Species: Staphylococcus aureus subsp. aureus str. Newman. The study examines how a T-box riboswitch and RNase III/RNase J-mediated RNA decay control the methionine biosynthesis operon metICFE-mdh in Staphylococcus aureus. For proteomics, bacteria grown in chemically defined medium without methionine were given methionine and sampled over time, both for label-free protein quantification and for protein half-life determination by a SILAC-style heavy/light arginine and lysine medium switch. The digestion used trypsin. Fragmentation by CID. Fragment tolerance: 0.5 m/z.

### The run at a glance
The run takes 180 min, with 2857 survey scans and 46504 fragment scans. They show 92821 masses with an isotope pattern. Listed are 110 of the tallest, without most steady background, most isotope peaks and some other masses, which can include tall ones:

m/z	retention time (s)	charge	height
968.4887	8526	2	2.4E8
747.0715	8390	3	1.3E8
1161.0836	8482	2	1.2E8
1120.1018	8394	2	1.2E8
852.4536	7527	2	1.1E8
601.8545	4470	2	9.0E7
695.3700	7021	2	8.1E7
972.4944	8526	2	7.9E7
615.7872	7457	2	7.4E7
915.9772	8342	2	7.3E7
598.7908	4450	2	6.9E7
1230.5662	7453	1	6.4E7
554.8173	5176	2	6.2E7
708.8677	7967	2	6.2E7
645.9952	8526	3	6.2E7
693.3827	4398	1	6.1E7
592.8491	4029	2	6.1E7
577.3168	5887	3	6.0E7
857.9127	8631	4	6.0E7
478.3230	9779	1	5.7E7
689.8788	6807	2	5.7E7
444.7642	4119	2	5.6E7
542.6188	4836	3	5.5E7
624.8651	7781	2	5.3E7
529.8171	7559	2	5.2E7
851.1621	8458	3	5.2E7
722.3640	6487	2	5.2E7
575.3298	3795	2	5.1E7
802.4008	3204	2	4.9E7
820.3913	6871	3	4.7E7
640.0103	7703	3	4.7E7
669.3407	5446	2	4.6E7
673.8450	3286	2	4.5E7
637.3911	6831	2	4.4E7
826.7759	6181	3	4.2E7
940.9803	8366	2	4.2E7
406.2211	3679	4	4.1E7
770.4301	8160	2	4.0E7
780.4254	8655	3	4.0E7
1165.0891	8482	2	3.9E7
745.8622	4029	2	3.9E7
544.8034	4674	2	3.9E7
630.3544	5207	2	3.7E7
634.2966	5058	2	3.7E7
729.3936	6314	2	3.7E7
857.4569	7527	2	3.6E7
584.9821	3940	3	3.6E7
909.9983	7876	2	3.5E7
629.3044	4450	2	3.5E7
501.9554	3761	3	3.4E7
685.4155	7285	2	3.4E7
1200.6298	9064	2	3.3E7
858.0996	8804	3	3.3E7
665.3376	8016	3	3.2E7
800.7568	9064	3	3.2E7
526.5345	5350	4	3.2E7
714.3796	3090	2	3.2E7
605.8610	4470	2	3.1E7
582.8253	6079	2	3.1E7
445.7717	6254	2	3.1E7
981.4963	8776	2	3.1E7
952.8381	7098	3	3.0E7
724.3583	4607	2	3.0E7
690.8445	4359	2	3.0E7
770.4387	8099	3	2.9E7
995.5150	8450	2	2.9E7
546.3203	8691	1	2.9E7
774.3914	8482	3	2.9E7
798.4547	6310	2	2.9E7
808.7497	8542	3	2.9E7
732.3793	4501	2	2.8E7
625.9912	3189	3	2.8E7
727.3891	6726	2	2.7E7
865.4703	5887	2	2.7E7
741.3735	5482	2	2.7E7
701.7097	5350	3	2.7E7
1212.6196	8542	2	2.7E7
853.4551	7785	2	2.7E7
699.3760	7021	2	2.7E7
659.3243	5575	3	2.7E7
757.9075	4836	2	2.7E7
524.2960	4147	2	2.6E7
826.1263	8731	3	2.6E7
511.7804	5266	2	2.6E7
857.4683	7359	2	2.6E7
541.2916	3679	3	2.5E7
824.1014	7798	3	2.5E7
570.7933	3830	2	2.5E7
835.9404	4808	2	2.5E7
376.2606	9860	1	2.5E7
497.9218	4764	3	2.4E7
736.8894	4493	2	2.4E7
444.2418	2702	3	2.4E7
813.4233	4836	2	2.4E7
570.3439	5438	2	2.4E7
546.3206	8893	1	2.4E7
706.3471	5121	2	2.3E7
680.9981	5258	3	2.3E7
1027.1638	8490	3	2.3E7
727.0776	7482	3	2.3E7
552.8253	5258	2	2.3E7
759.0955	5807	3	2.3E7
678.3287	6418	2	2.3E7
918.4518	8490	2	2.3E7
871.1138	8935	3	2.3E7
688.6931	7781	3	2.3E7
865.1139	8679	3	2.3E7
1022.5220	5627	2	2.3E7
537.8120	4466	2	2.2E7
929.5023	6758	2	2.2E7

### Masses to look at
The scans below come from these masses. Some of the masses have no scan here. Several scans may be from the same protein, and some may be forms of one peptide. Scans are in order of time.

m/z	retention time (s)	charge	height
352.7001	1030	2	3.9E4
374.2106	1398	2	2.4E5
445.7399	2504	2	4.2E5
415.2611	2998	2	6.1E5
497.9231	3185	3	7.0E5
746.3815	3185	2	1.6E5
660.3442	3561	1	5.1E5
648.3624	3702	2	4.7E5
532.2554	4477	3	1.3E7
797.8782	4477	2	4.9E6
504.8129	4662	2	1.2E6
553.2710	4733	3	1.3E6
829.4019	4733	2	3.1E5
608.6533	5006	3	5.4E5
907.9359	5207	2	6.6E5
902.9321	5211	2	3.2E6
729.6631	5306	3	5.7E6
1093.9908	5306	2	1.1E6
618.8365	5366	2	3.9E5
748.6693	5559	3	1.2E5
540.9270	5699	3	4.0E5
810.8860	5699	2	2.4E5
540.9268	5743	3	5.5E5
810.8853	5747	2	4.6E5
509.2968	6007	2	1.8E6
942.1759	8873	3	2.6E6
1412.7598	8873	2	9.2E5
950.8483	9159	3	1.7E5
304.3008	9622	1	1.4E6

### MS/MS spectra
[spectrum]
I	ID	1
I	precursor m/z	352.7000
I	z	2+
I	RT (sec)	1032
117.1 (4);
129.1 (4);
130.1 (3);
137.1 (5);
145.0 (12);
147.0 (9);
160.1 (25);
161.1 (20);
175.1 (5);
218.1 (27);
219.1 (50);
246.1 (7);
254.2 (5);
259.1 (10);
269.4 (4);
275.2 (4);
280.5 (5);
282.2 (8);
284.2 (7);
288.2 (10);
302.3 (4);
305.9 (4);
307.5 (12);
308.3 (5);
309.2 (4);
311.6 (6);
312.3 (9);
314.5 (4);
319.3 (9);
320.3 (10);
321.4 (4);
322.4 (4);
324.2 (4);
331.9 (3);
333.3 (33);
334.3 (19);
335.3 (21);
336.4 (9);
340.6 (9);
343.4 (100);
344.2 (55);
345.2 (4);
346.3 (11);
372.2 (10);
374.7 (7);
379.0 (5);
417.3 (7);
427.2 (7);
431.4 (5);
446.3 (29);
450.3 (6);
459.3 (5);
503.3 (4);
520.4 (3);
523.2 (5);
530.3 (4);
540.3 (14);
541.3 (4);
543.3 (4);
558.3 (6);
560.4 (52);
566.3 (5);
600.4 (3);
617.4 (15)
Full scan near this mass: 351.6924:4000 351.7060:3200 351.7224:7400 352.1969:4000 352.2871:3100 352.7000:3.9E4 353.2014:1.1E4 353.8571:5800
Best match: SGNISVK (prob. 0.99)
Source protein: Flotillin-like protein FloA (floA, A6QHB6)
Explained peaks: 343.4 (precursor-H2O++); 560.4 (y5); 333.3 (y3); 446.3 (y4); 617.4 (y6); 540.3 (b6-H2O); 145.0 (b2); 259.1 (b3); 372.2 (b4); 147.0 (y1); 246.1 (y2); 558.3 (b6); 459.3 (b5); 129.1 (y1-H2O); 117.1 (a2); 543.3 (y5-NH3); 600.4 (y6-NH3)

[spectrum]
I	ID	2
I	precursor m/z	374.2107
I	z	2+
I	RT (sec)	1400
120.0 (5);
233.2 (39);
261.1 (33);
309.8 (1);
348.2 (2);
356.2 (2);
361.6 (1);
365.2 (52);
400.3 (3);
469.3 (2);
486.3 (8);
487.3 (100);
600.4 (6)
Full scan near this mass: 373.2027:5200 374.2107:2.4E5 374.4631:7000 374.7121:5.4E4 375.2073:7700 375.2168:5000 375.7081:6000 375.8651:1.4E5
Best match: FLSGSTK[Label:13C(6)15N(2)] (prob. 0.98)
Source protein: Large ribosomal subunit protein bL31B (rpmE2, A6QIW4)
Explained peaks: 487.3 (y5); 365.2 (precursor-H2O++); 233.2 (a2); 261.1 (b2); 600.4 (y6); 400.3 (y4); 348.2 (b3); 469.3 (y5-H2O)

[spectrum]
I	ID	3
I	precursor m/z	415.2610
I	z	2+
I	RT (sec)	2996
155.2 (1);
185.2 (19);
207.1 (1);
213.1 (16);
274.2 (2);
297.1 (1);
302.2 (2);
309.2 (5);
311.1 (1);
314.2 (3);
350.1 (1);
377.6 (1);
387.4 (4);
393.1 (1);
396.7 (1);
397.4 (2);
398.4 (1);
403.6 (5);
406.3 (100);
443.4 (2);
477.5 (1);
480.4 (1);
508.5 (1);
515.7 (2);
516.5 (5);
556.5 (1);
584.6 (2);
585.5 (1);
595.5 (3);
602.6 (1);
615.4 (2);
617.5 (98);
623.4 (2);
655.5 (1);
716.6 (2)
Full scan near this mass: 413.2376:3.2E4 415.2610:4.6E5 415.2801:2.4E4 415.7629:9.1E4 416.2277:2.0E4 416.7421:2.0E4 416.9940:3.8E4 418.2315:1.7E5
Best match: LVTEIVR (prob. 0.99)
Source protein: Glutamyl-aminopeptidase (NWMN_2354, A0A0H3KEZ7)
Explained peaks: 406.3 (precursor-H2O++); 617.5 (y5); 185.2 (a2); 213.1 (b2); 516.5 (y4); 309.2 (y5++); 387.4 (y3); 314.2 (b3)

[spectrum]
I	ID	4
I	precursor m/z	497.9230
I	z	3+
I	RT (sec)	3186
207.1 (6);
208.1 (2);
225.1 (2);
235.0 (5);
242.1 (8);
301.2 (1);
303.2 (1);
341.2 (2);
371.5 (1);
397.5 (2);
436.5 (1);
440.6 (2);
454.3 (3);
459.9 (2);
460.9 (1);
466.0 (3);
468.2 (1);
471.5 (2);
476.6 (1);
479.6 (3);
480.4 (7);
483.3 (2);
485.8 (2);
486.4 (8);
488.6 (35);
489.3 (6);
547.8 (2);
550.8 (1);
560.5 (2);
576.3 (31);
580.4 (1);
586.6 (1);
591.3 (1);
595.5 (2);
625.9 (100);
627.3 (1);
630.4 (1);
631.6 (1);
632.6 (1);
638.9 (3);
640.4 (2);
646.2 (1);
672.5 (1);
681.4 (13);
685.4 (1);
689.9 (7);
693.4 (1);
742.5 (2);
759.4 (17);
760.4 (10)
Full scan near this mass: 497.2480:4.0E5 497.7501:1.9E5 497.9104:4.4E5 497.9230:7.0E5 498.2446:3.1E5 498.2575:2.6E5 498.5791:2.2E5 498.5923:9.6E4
Best match: LQVGYNEDEIRR (prob. 0.90)
Source protein: Global transcriptional regulator Spx (spx, P60378)
Explained peaks: 625.9 (y10++); 576.3 (y9++); 242.1 (b2); 689.9 (y11++); 341.2 (b3); 225.1 (b2-NH3)

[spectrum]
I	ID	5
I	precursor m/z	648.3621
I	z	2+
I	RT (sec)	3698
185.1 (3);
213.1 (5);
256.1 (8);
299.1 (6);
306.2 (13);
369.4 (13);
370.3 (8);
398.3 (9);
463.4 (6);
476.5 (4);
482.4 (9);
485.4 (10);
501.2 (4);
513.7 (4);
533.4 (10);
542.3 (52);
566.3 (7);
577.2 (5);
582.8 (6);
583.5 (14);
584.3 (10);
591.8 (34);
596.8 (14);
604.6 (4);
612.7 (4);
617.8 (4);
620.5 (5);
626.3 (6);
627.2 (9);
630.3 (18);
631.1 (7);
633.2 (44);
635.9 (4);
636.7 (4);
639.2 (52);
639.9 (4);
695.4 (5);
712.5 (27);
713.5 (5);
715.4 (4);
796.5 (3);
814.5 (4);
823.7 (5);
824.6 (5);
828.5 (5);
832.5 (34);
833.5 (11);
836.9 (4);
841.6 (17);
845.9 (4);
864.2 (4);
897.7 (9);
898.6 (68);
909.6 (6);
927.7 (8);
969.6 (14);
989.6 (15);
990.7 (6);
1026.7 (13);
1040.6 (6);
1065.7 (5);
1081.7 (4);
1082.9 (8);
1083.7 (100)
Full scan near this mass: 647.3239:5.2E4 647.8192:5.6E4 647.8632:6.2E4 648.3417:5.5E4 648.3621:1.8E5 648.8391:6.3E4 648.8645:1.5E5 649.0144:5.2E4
Best match: LVGGAGEETIIAR[Label:13C(6)15N(4)] (prob. 0.99)
Source protein: Flotillin-like protein FloA (floA, A6QHB6)
Explained peaks: 1083.7 (y11); 898.6 (y8); 639.2 (precursor-H2O++); 542.3 (y11++); 591.8 (y12++); 712.5 (y6); 841.6 (y7); 969.6 (y9); 583.5 (y5); 1026.7 (y10); 369.4 (y3); 533.4 (y11-H2O++); 485.4 (y9++); 398.3 (b5); 482.4 (y4); 256.1 (y2); 927.7 (b10); 566.3 (b7-H2O); 1040.6 (b11); 909.6 (b10-H2O); 824.6 (y7-NH3); 213.1 (b2); 1065.7 (y11-H2O); 814.5 (b9); 796.5 (b9-H2O); 185.1 (y1)

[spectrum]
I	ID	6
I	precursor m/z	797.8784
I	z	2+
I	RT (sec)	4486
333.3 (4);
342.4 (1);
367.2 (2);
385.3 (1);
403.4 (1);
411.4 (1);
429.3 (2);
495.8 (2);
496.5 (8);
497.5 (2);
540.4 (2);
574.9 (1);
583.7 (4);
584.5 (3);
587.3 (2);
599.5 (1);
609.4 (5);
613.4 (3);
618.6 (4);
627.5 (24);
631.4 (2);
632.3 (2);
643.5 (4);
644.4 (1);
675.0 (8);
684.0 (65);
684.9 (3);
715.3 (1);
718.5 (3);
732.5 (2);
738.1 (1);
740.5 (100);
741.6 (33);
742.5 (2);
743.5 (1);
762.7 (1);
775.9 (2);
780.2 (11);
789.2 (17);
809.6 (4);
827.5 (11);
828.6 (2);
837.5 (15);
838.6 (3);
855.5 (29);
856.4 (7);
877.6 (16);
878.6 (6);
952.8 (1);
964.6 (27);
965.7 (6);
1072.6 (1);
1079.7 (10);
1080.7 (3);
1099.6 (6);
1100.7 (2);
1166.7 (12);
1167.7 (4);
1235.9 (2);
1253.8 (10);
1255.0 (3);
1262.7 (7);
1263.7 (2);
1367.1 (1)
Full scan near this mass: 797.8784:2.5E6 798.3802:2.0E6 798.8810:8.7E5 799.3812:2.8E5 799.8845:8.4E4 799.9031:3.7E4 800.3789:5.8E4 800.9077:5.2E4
Best match: LDISSDSHPFYTGR (prob. 0.99)
Source protein: Large ribosomal subunit protein bL31B (rpmE2, A6QIW4)
Explained peaks: 740.5 (y6); 684.0 (y12++); 741.6 (y6 isotope); 855.5 (b8); 964.6 (y8); 627.5 (y11++); 789.2 (precursor-H2O++); 877.6 (y7); 837.5 (b8-H2O); 1166.7 (y10); 827.5 (a8); 1079.7 (y9); 1253.8 (y11); 675.0 (y12-H2O++); 496.5 (y4); 856.4 (b8 isotope); 1262.7 (b11); 1099.6 (b10); 965.7 (y8 isotope); 878.6 (y7 isotope); 643.5 (y5); 333.3 (y3); 1167.7 (y10 isotope); 718.5 (b7); 613.4 (b6-H2O); 838.6 (b8-H2O isotope); 1080.7 (y9 isotope); 1255.0 (y11 isotope); 732.5 (y13-H2O++); 1263.7 (b11 isotope); 497.5 (y4 isotope); 1100.7 (b10 isotope); 631.4 (b6); 644.4 (y5 isotope); 342.4 (b3); 411.4 (b4-H2O)

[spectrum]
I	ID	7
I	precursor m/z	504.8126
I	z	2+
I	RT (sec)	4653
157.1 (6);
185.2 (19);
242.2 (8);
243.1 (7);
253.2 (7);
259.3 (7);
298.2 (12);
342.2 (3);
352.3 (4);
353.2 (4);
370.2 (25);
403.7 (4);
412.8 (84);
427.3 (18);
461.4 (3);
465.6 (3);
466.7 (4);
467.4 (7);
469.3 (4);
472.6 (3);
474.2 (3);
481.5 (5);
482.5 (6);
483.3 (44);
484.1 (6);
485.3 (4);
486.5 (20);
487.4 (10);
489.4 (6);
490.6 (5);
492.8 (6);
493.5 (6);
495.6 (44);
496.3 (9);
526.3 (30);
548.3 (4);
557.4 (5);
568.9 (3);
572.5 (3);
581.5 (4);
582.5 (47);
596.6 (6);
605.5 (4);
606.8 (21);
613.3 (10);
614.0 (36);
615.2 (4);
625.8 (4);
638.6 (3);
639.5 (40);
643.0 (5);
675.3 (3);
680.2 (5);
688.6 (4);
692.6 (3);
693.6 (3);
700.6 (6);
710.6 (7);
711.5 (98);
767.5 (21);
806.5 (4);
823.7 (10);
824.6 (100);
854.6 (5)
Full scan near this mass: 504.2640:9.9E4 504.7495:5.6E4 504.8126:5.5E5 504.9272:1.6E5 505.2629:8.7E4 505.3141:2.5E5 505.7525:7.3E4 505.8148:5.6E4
Best match: ALIEVLQSK[Label:13C(6)15N(2)] (prob. 0.99)
Source protein: Lipoprotein (NWMN_0782, A0A0H3K6X5)
Explained peaks: 824.6 (y7); 711.5 (y6); 412.8 (y7++); 582.5 (y5); 483.3 (y4); 495.6 (precursor-H2O++); 639.5 (b6); 526.3 (b5); 370.2 (y3); 767.5 (b7); 185.2 (b2); 427.3 (b4); 298.2 (b3); 242.2 (y2); 157.1 (a2); 854.6 (b8); 806.5 (y7-H2O); 469.3 (y8++); 353.2 (y3-NH3); 352.3 (y3-H2O)

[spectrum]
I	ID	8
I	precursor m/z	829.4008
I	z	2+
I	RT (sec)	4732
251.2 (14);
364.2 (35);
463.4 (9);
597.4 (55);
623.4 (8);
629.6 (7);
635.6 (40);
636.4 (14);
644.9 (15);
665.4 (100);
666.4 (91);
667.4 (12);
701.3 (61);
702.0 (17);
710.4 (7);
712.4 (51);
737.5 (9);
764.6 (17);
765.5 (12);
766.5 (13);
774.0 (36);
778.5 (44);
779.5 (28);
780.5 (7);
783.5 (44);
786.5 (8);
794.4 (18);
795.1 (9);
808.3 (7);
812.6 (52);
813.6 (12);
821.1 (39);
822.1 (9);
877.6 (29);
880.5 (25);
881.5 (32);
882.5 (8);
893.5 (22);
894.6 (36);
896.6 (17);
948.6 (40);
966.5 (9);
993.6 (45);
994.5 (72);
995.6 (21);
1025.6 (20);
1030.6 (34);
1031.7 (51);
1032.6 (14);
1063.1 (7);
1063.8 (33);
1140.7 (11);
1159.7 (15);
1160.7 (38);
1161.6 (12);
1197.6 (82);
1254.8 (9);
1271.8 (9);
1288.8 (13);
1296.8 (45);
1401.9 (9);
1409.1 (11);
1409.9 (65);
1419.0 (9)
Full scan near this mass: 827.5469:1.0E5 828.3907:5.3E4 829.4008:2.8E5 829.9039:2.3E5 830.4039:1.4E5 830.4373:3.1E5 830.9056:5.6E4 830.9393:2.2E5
Best match: AWLQEHDIPYTER (prob. 0.99)
Source protein: Global transcriptional regulator Spx (spx, P60378)
Explained peaks: 665.4 (y5); 701.3 (y11++); 993.6 (b8); 778.5 (y6); 1030.6 (y8); 779.5 (y6 isotope); 880.5 (b7); 893.5 (y7); 794.4 (y12++); 1159.7 (y9)

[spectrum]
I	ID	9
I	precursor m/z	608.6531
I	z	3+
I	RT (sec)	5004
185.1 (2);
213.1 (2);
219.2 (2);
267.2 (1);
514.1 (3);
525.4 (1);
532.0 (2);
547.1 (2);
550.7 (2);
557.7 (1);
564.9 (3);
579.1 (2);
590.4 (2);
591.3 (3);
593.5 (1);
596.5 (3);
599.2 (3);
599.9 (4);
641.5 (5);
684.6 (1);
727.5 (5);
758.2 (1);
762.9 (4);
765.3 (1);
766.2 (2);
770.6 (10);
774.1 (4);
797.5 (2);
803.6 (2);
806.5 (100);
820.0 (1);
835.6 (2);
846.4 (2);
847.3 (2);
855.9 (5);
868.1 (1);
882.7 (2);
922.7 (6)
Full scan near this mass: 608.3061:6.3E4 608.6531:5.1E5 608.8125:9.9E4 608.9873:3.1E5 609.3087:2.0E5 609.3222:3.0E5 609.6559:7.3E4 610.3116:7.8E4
Best match: IVSAGDVHLEPMAVYSK[Label:13C(6)15N(2)] (prob. 0.99)
Source protein: Lipoprotein (NWMN_0782, A0A0H3K6X5)
Explained peaks: 806.5 (y15++); 855.9 (y16++); 641.5 (y11++); 727.5 (y13++); 762.9 (y14++); 803.6 (y7)

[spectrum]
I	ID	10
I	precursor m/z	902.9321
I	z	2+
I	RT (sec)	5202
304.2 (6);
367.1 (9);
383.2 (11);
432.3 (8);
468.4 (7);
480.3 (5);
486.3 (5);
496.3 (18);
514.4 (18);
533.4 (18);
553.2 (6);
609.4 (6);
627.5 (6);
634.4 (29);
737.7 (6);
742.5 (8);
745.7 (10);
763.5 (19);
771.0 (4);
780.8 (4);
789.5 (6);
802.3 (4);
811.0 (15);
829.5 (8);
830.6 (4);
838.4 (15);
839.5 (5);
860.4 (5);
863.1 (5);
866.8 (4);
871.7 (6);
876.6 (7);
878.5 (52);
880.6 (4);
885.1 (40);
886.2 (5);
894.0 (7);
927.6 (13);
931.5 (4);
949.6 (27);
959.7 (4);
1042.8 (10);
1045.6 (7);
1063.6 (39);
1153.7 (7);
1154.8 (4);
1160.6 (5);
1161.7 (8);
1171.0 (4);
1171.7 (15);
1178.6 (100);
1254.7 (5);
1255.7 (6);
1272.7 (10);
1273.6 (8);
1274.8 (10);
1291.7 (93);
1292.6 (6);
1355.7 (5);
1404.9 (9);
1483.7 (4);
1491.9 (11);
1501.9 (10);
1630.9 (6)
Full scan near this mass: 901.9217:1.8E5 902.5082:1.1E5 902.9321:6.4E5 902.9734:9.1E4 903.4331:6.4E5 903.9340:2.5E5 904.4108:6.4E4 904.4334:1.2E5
Best match: ALESIIDNADETTQER (prob. 0.99)
Source protein: 3-hydroxy-3-methylglutaryl coenzyme A synthase (mvaS, A0A0H3KAI2)
Explained peaks: 1178.6 (y10); 1291.7 (y11); 878.5 (y7); 1063.6 (y9); 634.4 (y5); 949.6 (y8); 763.5 (y6); 496.3 (b5-H2O); 533.4 (y4); 514.4 (b5); 811.0 (y14++); 1171.7 (b11); 927.6 (b9); 383.2 (b4-H2O); 1491.9 (y13); 1042.8 (b10); 1501.9 (b14); 1272.7 (b12); 1404.9 (y12); 1273.6 (b12 isotope); 432.3 (y3); 1161.7 (y10-NH3); 742.5 (b7); 1153.7 (b11-H2O); 1045.6 (y9-H2O); 609.4 (b6-H2O); 627.5 (b6); 1255.7 (b12-NH3); 1630.9 (b15); 304.2 (y2); 1292.6 (y11 isotope); 1254.7 (b12-H2O); 1160.6 (y10-H2O); 486.3 (a5); 860.4 (y7-H2O); 1355.7 (b13-H2O); 931.5 (y8-H2O)

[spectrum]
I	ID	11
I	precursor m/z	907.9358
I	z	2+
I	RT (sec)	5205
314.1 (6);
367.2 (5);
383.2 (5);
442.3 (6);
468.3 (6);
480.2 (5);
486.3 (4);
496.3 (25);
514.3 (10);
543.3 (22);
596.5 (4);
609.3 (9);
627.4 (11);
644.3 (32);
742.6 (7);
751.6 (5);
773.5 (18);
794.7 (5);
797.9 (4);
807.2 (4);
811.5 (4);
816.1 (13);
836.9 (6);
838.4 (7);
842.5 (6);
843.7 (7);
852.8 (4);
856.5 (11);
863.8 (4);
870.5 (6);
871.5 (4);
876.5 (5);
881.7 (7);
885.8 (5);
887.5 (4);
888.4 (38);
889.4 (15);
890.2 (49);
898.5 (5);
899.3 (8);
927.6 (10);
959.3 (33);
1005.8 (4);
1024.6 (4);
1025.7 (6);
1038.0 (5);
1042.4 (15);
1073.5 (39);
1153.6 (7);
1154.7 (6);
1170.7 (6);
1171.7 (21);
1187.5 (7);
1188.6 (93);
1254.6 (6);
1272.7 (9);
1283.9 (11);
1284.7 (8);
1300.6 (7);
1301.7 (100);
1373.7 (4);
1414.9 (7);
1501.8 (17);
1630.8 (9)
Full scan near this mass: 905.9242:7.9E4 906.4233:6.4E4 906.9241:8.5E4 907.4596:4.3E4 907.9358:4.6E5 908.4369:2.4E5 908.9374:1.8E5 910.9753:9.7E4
Relative to scan 10, this peptide measures about 10.01 Da heavier. The peaks in common include scan 10's b5, b6, b9, b11 and b12. Shifted by that mass: that scan's y3 to 442.3, y4 to 543.3, y5 to 644.3, y6 to 773.5, y7 to 888.4.
Best match: ALESIIDNADETTQER[Label:13C(6)15N(4)] (prob. 0.99)
Source protein: 3-hydroxy-3-methylglutaryl coenzyme A synthase (mvaS, A0A0H3KAI2)
Explained peaks: 1301.7 (y11); 1188.6 (y10); 1073.5 (y9); 888.4 (y7); 959.3 (y8); 644.3 (y5); 496.3 (b5-H2O); 543.3 (y4); 1171.7 (b11); 773.5 (y6); 1501.8 (y13 or b14); 889.4 (y7 isotope); 816.1 (y14++); 856.5 (b8); 627.4 (b6); 927.6 (b9); 514.3 (b5); 1272.7 (b12); 609.3 (b6-H2O); 1630.8 (y14 or b15); 1414.9 (y12); 1153.6 (b11-H2O); 1025.7 (b10-NH3); 1170.7 (y10-H2O); 870.5 (y7-H2O); 442.3 (y3); 1254.6 (b12-H2O); 480.2 (y8++); 383.2 (b4-H2O); 751.6 (y13++); 1373.7 (b13); 486.3 (a5); 1024.6 (b10-H2O)

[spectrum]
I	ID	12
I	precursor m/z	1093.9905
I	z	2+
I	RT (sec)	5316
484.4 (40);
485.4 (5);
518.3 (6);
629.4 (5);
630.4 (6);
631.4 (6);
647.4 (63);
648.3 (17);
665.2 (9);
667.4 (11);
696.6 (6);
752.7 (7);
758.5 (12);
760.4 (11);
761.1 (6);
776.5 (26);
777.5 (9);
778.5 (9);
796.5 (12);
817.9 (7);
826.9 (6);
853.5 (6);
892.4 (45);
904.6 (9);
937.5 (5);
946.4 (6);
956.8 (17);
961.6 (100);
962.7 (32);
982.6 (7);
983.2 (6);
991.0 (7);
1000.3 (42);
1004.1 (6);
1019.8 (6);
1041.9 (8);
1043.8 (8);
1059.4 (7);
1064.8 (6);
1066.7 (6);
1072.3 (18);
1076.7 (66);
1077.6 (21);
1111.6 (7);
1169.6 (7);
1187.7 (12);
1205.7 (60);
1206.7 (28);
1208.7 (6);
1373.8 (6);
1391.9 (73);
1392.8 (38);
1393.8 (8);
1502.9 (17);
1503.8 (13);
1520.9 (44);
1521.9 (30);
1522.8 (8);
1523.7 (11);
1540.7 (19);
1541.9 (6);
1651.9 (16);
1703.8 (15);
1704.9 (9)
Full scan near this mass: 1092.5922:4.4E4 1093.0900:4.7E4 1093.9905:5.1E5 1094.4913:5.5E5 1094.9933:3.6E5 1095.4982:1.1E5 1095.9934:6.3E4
Best match: TSSEMMEWEDGKEYPVIR (prob. 0.99)
Source protein: Large ribosomal subunit protein bL31B (rpmE2, A6QIW4)
Explained peaks: 961.6 (y8); 1391.9 (y11); 1076.7 (y9); 647.4 (y5); 1205.7 (y10); 1520.9 (y12); 1000.3 (y16++); 484.4 (y4); 1392.8 (y11 isotope); 962.7 (y8 isotope); 1521.9 (y12 isotope); 1206.7 (y10 isotope); 776.5 (y6); 1077.6 (y9 isotope); 1540.7 (b13); 1502.9 (y12-H2O); 956.8 (y15++); 648.3 (y5 isotope); 1651.9 (y13); 1703.8 (b14); 758.5 (y6-H2O); 796.5 (b7); 1187.7 (y10-H2O); 1523.7 (b13-NH3); 667.4 (b6); 1704.9 (b14 isotope); 778.5 (b7-H2O); 904.6 (y7); 777.5 (y6 isotope); 1043.8 (y17++); 991.0 (y16-H2O++); 1111.6 (b9); 982.6 (b8); 761.1 (y12++); 630.4 (y5-NH3); 518.3 (b5-H2O); 1373.8 (y11-H2O); 696.6 (y11++); 485.4 (y4 isotope)

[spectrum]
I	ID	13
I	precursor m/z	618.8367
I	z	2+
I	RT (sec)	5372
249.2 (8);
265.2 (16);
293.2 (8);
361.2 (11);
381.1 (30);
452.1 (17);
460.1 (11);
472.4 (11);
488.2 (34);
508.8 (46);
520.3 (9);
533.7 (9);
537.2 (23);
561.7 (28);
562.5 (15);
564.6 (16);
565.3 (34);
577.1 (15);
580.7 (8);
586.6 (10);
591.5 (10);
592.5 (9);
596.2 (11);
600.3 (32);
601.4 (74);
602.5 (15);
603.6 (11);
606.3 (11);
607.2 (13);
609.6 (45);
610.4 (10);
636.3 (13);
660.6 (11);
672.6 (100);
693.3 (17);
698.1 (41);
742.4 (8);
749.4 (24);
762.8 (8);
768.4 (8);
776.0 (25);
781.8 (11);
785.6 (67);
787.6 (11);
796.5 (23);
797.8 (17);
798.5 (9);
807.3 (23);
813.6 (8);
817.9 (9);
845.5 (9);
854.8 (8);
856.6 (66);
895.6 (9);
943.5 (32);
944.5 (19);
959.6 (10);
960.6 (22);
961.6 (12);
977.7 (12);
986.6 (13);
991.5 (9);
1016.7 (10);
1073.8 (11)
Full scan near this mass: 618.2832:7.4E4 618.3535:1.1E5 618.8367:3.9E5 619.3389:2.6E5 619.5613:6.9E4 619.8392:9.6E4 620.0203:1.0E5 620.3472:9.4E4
Best match: YGC[Carbamidomethyl]ALAIEVLK (prob. 0.99)
Source protein: Glutamyl-aminopeptidase (NWMN_2354, A0A0H3KEZ7)
Explained peaks: 672.6 (y6); 601.4 (y5); 785.6 (y7); 856.6 (y8); 508.8 (y9++); 609.6 (precursor-H2O++); 488.2 (y4); 565.3 (b5); 381.1 (b3); 749.4 (b7); 452.1 (b4); 602.5 (y5 isotope); 636.3 (b6); 977.7 (b9); 1073.8 (y10); 1016.7 (y9)

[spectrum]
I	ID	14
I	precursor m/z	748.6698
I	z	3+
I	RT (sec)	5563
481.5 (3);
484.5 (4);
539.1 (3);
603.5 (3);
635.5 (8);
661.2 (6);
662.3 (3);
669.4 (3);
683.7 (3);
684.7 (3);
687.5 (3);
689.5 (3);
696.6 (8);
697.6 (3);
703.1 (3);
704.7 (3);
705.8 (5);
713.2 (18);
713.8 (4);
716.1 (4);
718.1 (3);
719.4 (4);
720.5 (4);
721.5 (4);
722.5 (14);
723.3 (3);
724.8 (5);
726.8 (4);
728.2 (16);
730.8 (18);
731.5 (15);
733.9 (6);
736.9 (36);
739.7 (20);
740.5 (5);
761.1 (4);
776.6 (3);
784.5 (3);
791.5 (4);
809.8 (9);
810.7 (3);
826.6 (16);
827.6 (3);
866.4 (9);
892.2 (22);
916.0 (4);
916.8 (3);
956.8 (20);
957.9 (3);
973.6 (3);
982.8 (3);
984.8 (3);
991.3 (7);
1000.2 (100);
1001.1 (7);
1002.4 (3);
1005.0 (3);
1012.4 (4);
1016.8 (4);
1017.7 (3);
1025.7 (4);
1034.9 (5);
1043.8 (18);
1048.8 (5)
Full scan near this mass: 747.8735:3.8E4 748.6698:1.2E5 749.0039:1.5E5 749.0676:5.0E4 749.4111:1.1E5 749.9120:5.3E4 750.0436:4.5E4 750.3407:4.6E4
Compared with scan 12, the neutral mass is about 57.02 Da heavier. Recurring here: scan 12's y4, y6, y15++, y16++ and y17++.
Best match: [Carbamidomethyl]-TSSEMMEWEDGKEYPVIR (prob. 0.80)
Source protein: Large ribosomal subunit protein bL31B (rpmE2, A6QIW4), if the peptide is right
Explained peaks: 1000.2 (y16++); 892.2 (y14++); 956.8 (y15++); 1043.8 (y17++); 826.6 (y13++); 484.5 (y4); 776.6 (y6)

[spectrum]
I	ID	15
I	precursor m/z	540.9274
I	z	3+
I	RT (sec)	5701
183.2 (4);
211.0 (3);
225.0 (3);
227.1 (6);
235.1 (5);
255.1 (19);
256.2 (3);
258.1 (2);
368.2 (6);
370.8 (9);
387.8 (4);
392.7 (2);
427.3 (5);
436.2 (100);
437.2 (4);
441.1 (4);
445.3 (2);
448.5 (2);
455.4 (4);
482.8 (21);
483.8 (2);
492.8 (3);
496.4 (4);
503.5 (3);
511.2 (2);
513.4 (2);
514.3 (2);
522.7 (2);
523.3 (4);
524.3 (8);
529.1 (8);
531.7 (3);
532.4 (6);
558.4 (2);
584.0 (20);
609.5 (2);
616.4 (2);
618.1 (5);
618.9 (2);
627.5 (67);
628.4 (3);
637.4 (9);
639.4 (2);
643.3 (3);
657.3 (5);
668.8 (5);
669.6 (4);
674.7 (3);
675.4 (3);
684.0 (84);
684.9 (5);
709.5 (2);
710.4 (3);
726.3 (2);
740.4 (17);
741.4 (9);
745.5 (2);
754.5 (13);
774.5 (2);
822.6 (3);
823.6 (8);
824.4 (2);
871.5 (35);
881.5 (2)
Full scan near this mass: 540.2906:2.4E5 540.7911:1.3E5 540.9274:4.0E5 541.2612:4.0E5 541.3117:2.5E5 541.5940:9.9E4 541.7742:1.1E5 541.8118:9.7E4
Relative to scan 6, the neutral mass is about 26.02 Da heavier. The peaks in common include scan 6's y4, y5, y6, y11++ and y12++. Shifted by that mass: scan 6's b3 to 368.2, b6 to 657.3.
Best match: [Delta:H(2)C(2)]-LDISSDSHPFYTGR (prob. 0.85)
Source protein: Large ribosomal subunit protein bL31B (rpmE2, A6QIW4)
Explained peaks: 684.0 (y12++); 627.5 (y11++); 482.8 (y8++); 584.0 (y10++); 255.1 (b2); 740.4 (y6); 370.8 (y6++); 524.3 (b5-H2O); 227.1 (a2); 368.2 (b3); 657.3 (b6); 441.1 (b8++); 496.4 (y4); 455.4 (b4); 643.3 (y5)

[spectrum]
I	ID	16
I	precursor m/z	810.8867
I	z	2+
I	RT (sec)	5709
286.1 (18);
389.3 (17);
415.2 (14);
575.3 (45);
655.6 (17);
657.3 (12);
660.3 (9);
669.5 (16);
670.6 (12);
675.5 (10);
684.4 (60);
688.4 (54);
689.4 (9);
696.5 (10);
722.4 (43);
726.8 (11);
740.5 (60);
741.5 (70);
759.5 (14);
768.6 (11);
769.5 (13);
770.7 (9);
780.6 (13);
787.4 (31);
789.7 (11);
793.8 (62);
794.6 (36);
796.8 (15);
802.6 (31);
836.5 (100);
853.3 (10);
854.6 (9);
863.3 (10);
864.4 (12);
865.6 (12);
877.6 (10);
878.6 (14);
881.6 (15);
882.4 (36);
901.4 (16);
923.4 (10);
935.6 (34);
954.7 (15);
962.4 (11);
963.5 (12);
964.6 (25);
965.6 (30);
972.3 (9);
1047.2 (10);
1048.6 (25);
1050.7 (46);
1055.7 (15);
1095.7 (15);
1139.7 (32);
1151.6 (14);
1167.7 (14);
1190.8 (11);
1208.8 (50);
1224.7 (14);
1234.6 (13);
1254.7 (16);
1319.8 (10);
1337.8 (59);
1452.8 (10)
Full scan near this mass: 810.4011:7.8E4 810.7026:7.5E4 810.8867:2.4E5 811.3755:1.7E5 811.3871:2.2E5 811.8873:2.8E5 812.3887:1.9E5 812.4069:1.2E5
Best match: [Delta:H(2)C(2)]-LDISSDSHPFYTGR (prob. 0.35)
Source protein: Large ribosomal subunit protein bL31B (rpmE2, A6QIW4), if the peptide is right
Explained peaks: 741.5 (y13++); 740.5 (y6); 964.6 (y8); 657.3 (b6); 877.6 (y7); 863.3 (b8-H2O)

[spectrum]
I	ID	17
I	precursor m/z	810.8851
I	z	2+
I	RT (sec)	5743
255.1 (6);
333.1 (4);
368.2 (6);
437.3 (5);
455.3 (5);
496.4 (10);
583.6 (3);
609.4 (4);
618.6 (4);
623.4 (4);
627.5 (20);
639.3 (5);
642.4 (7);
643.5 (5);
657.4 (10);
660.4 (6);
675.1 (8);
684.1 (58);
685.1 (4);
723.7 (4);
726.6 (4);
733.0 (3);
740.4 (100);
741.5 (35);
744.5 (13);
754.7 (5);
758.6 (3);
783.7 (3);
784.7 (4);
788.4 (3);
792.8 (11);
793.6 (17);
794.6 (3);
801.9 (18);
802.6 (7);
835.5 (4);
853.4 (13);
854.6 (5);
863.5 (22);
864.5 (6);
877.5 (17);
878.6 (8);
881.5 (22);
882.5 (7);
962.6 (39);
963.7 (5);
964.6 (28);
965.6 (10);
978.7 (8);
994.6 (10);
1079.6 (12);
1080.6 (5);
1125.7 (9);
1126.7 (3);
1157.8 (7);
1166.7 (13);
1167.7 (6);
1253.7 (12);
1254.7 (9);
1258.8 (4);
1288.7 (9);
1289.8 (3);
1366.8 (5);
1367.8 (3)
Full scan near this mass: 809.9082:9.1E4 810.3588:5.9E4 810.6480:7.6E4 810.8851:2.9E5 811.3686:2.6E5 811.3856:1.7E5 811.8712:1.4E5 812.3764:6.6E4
Same neutral mass as scan 15, at another charge. The peaks in common include scan 15's b3, b4, b6, y4, y5, y6, y11++ and y12++.
Best match: [Delta:H(2)C(2)]-LDISSDSHPFYTGR (prob. 0.85)
Source protein: Large ribosomal subunit protein bL31B (rpmE2, A6QIW4)
Explained peaks: 740.4 (y6); 684.1 (y12++); 741.5 (y6 isotope); 964.6 (y8); 881.5 (b8); 863.5 (b8-H2O); 627.5 (y11++); 801.9 (precursor-H2O++); 877.5 (y7); 1166.7 (y10); 744.5 (b7); 1253.7 (y11); 1079.6 (y9); 657.4 (b6); 965.6 (y8 isotope); 496.4 (y4); 1254.7 (y11 isotope); 1288.7 (b11); 1125.7 (b10); 878.6 (y7 isotope); 978.7 (b9); 882.5 (b8 isotope); 1167.7 (y10 isotope); 368.2 (b3); 643.5 (y5); 1080.6 (y9 isotope); 437.3 (b4-H2O); 1366.8 (y12); 455.3 (b4); 726.6 (b7-H2O); 1126.7 (b10 isotope); 1289.8 (b11 isotope); 1367.8 (y12 isotope)

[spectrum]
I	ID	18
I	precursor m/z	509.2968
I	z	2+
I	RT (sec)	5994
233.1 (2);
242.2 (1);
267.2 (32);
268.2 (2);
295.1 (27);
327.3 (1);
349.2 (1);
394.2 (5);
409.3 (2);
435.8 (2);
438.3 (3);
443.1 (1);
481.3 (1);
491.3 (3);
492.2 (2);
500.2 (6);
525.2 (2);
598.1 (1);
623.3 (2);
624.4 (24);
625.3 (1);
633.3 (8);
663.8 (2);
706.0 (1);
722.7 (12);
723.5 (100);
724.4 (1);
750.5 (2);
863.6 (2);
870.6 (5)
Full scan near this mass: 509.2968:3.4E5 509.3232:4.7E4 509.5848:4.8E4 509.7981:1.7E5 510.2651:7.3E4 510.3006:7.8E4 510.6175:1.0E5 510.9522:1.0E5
Best match: FFVDAGLIK[Label:13C(6)15N(2)] (prob. 0.99)
Source protein: Lipoprotein (NWMN_0782, A0A0H3K6X5)
Explained peaks: 723.5 (y7); 267.2 (a2); 295.1 (b2); 624.4 (y6); 870.6 (y8); 394.2 (b3); 491.3 (b4-H2O); 438.3 (y4); 863.6 (b8); 435.8 (y8++); 750.5 (b7); 724.4 (y7 isotope); 625.3 (y6 isotope)

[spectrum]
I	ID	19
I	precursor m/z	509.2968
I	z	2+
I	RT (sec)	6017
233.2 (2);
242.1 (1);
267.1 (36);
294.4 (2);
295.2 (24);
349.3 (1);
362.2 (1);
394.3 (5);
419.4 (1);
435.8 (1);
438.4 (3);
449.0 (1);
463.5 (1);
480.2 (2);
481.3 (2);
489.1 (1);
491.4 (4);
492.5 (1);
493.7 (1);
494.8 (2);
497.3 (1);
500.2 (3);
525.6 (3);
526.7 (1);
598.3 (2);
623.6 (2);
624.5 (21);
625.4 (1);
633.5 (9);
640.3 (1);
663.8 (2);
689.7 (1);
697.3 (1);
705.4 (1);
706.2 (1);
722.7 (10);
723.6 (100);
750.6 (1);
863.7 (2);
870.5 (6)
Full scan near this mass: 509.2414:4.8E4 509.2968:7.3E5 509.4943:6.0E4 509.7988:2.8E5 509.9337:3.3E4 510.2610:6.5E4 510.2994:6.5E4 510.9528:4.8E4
The same precursor as scan 18 and at about the same time. Shared peaks include that scan's b2, b3, y4, y6, y7 and y8.
Best match: FFVDAGLIK[Label:13C(6)15N(2)] (prob. 0.99)
Source protein: Lipoprotein (NWMN_0782, A0A0H3K6X5)
Explained peaks: 723.6 (y7); 267.1 (a2); 295.2 (b2); 624.5 (y6); 870.5 (y8); 394.3 (b3); 491.4 (b4-H2O); 500.2 (precursor-H2O++); 438.4 (y4); 625.4 (y6 isotope); 492.5 (b4-H2O isotope)

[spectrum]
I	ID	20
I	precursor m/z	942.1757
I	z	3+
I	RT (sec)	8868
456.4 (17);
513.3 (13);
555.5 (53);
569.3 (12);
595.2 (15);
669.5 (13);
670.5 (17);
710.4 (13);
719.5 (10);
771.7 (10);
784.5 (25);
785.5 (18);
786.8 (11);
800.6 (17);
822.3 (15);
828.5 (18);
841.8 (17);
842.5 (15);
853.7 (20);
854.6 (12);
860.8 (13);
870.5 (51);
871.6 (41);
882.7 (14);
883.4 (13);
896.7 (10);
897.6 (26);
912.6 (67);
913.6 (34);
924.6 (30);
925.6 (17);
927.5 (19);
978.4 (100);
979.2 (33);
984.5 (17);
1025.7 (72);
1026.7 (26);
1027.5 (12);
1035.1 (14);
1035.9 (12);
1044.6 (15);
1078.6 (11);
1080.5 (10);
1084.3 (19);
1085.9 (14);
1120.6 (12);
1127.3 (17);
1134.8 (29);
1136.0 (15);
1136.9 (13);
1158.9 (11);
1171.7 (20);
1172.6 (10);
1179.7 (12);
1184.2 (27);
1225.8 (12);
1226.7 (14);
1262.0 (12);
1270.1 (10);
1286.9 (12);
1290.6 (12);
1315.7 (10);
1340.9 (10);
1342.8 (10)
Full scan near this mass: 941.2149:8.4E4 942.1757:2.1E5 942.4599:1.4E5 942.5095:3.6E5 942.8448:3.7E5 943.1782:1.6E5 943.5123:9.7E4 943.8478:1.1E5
Best match: LNVDIDSLPLQDLYSIIQDNPGLLR (prob. 0.90)
Source protein: Global transcriptional regulator Spx (spx, P60378)
Explained peaks: 978.4 (y17++); 1025.7 (y9); 912.6 (y8); 555.5 (y5); 870.5 (b8); 913.6 (y8 isotope); 1184.2 (b21++); 1026.7 (y9 isotope); 784.5 (y7); 670.5 (b6); 669.5 (y6); 1225.8 (y11); 1078.6 (y19++ or b19++)

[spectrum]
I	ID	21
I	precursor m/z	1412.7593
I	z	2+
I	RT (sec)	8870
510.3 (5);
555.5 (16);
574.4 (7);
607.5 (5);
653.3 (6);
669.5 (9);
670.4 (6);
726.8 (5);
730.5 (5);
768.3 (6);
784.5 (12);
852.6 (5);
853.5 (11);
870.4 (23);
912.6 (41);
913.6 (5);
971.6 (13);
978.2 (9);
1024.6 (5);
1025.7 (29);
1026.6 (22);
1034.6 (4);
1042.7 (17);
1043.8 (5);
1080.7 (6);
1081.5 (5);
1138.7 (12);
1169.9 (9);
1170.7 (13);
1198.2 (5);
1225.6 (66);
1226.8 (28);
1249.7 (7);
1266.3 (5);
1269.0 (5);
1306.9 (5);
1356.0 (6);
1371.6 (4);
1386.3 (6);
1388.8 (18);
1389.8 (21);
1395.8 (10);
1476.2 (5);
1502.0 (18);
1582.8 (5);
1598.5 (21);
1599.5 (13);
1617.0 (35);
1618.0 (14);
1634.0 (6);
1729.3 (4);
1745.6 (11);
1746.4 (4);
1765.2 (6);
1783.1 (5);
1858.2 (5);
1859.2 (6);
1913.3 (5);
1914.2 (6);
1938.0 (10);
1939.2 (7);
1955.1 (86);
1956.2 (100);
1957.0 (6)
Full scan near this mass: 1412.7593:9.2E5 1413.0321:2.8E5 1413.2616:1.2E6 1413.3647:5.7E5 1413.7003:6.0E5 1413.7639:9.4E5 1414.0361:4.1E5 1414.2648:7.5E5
The same neutral mass as scan 20, in a different charge state and at about the same time. Recurring here: that scan's b6, b8, y6, y7, y8, y9, y11 and y17++.
Best match: LNVDIDSLPLQDLYSIIQDNPGLLR (prob. 0.99)
Source protein: Global transcriptional regulator Spx (spx, P60378)
Explained peaks: 1956.2 (y17 isotope); 1955.1 (y17); 1225.6 (y11); 912.6 (y8); 1617.0 (y14); 1025.7 (y9); 1226.8 (y11 isotope); 870.4 (b8); 1026.6 (y9 isotope); 1502.0 (y13); 1388.8 (y12); 555.5 (y5 or b5); 1618.0 (y14 isotope); 1138.7 (y10); 784.5 (y7); 853.5 (b8-NH3); 978.2 (y17++); 669.5 (y6); 1249.7 (y22++); 1080.7 (b10); 1859.2 (y16 isotope); 653.3 (b6-NH3); 670.4 (b6); 913.6 (y8 isotope); 1783.1 (b16-NH3); 1582.8 (b14-NH3); 852.6 (b8-H2O); 1858.2 (y16); 1034.6 (y18++)

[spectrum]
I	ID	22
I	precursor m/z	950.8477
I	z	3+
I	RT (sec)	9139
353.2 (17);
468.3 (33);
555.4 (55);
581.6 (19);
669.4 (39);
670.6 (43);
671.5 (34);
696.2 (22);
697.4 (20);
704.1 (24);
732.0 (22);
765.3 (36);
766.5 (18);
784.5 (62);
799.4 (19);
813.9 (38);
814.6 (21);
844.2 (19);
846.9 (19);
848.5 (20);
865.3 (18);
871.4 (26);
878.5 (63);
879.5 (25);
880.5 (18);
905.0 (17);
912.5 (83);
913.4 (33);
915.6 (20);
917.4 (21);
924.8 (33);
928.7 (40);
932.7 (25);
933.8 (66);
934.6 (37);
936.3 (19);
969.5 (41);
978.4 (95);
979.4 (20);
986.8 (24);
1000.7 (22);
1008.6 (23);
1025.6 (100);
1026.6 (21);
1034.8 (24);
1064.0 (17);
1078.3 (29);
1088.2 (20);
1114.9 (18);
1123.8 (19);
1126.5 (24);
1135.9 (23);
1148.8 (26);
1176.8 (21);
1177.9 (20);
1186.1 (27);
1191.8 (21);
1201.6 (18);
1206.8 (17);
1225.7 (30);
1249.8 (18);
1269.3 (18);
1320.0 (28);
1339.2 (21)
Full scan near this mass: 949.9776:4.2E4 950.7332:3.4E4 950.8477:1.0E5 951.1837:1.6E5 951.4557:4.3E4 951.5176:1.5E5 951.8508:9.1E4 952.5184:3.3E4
Compared with scan 20, this peptide measures about 26.02 Da heavier. The peaks in common include scan 20's y5, y6, y7, y8, y9, y11 and y17++.
Best match: [Delta:H(2)C(2)]-LNVDIDSLPLQDLYSIIQDNPGLLR (prob. 0.85)
Source protein: Global transcriptional regulator Spx (spx, P60378)
Explained peaks: 1025.6 (y9); 978.4 (y17++); 912.5 (y8); 878.5 (b8-H2O); 784.5 (y7); 555.4 (y5); 669.4 (y6); 813.9 (b14++); 468.3 (b4); 913.4 (y8 isotope); 1225.7 (y11); 1078.3 (y19++); 1148.8 (b20++); 1034.8 (y18++); 1135.9 (y20++); 1008.6 (y9-NH3); 732.0 (b13++); 1026.6 (y9 isotope); 1249.8 (y22++); 353.2 (b3)

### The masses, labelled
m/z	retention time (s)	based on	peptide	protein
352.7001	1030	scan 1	SGNISVK	floA
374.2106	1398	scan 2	FLSGSTK[Label:13C(6)15N(2)]	rpmE2
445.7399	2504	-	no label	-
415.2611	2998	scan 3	LVTEIVR	Glutamyl-aminopeptidase (A0A0H3KEZ7)
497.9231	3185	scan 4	LQVGYNEDEIRR	spx
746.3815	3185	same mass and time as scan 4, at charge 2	LQVGYNEDEIRR	spx
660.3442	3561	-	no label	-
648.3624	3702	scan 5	LVGGAGEETIIAR[Label:13C(6)15N(4)]	floA
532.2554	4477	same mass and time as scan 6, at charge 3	LDISSDSHPFYTGR	rpmE2
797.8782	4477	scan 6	LDISSDSHPFYTGR	rpmE2
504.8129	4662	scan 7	ALIEVLQSK[Label:13C(6)15N(2)]	Lipoprotein (A0A0H3K6X5)
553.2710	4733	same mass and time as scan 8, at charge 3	AWLQEHDIPYTER	spx
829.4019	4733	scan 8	AWLQEHDIPYTER	spx
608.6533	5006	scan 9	IVSAGDVHLEPMAVYSK[Label:13C(6)15N(2)]	Lipoprotein (A0A0H3K6X5)
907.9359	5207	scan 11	ALESIIDNADETTQER[Label:13C(6)15N(4)]	mvaS
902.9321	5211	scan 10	ALESIIDNADETTQER	mvaS
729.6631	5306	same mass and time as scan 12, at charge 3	TSSEMMEWEDGKEYPVIR	rpmE2
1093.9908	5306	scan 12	TSSEMMEWEDGKEYPVIR	rpmE2
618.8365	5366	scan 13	YGC[Carbamidomethyl]ALAIEVLK	Glutamyl-aminopeptidase (A0A0H3KEZ7)
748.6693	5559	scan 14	[Carbamidomethyl]-TSSEMMEWEDGKEYPVIR (uncertain)	rpmE2, if the peptide is right
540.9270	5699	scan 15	[Delta:H(2)C(2)]-LDISSDSHPFYTGR	rpmE2
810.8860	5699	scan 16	[Delta:H(2)C(2)]-LDISSDSHPFYTGR (only a guess)	rpmE2, if the peptide is right
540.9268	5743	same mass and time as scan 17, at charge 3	[Delta:H(2)C(2)]-LDISSDSHPFYTGR	rpmE2
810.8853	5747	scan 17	[Delta:H(2)C(2)]-LDISSDSHPFYTGR	rpmE2
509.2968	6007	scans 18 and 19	FFVDAGLIK[Label:13C(6)15N(2)]	Lipoprotein (A0A0H3K6X5)
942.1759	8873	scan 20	LNVDIDSLPLQDLYSIIQDNPGLLR	spx
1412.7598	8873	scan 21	LNVDIDSLPLQDLYSIIQDNPGLLR	spx
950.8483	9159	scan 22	[Delta:H(2)C(2)]-LNVDIDSLPLQDLYSIIQDNPGLLR	spx
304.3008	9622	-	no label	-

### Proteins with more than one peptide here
- Scans 1 and 5: 2 peptides of Flotillin-like protein FloA (floA, A6QHB6). These scans cover residues 161-173 and 291-297 of its 329 residues.
- Scans 2, 6, 12, 15 and 17: 3 peptides of Large ribosomal subunit protein bL31B (rpmE2, A6QIW4). These scans cover residues 23-61 of its 84 residues. Scans 14 and 16 may belong here too.
- Scans 3 and 13: 2 peptides of Glutamyl-aminopeptidase (NWMN_2354, A0A0H3KEZ7). These scans cover residues 183-193 and 340-346 of its 358 residues.
- Scans 4, 8, 20, 21 and 22: 3 peptides of Global transcriptional regulator Spx (spx, P60378). These scans cover residues 18-30, 67-91 and 101-112 of its 131 residues.
- Scans 7, 9, 18 and 19: 3 peptides of Lipoprotein (NWMN_0782, A0A0H3K6X5). These scans cover residues 102-118, 147-155 and 247-255 of its 273 residues.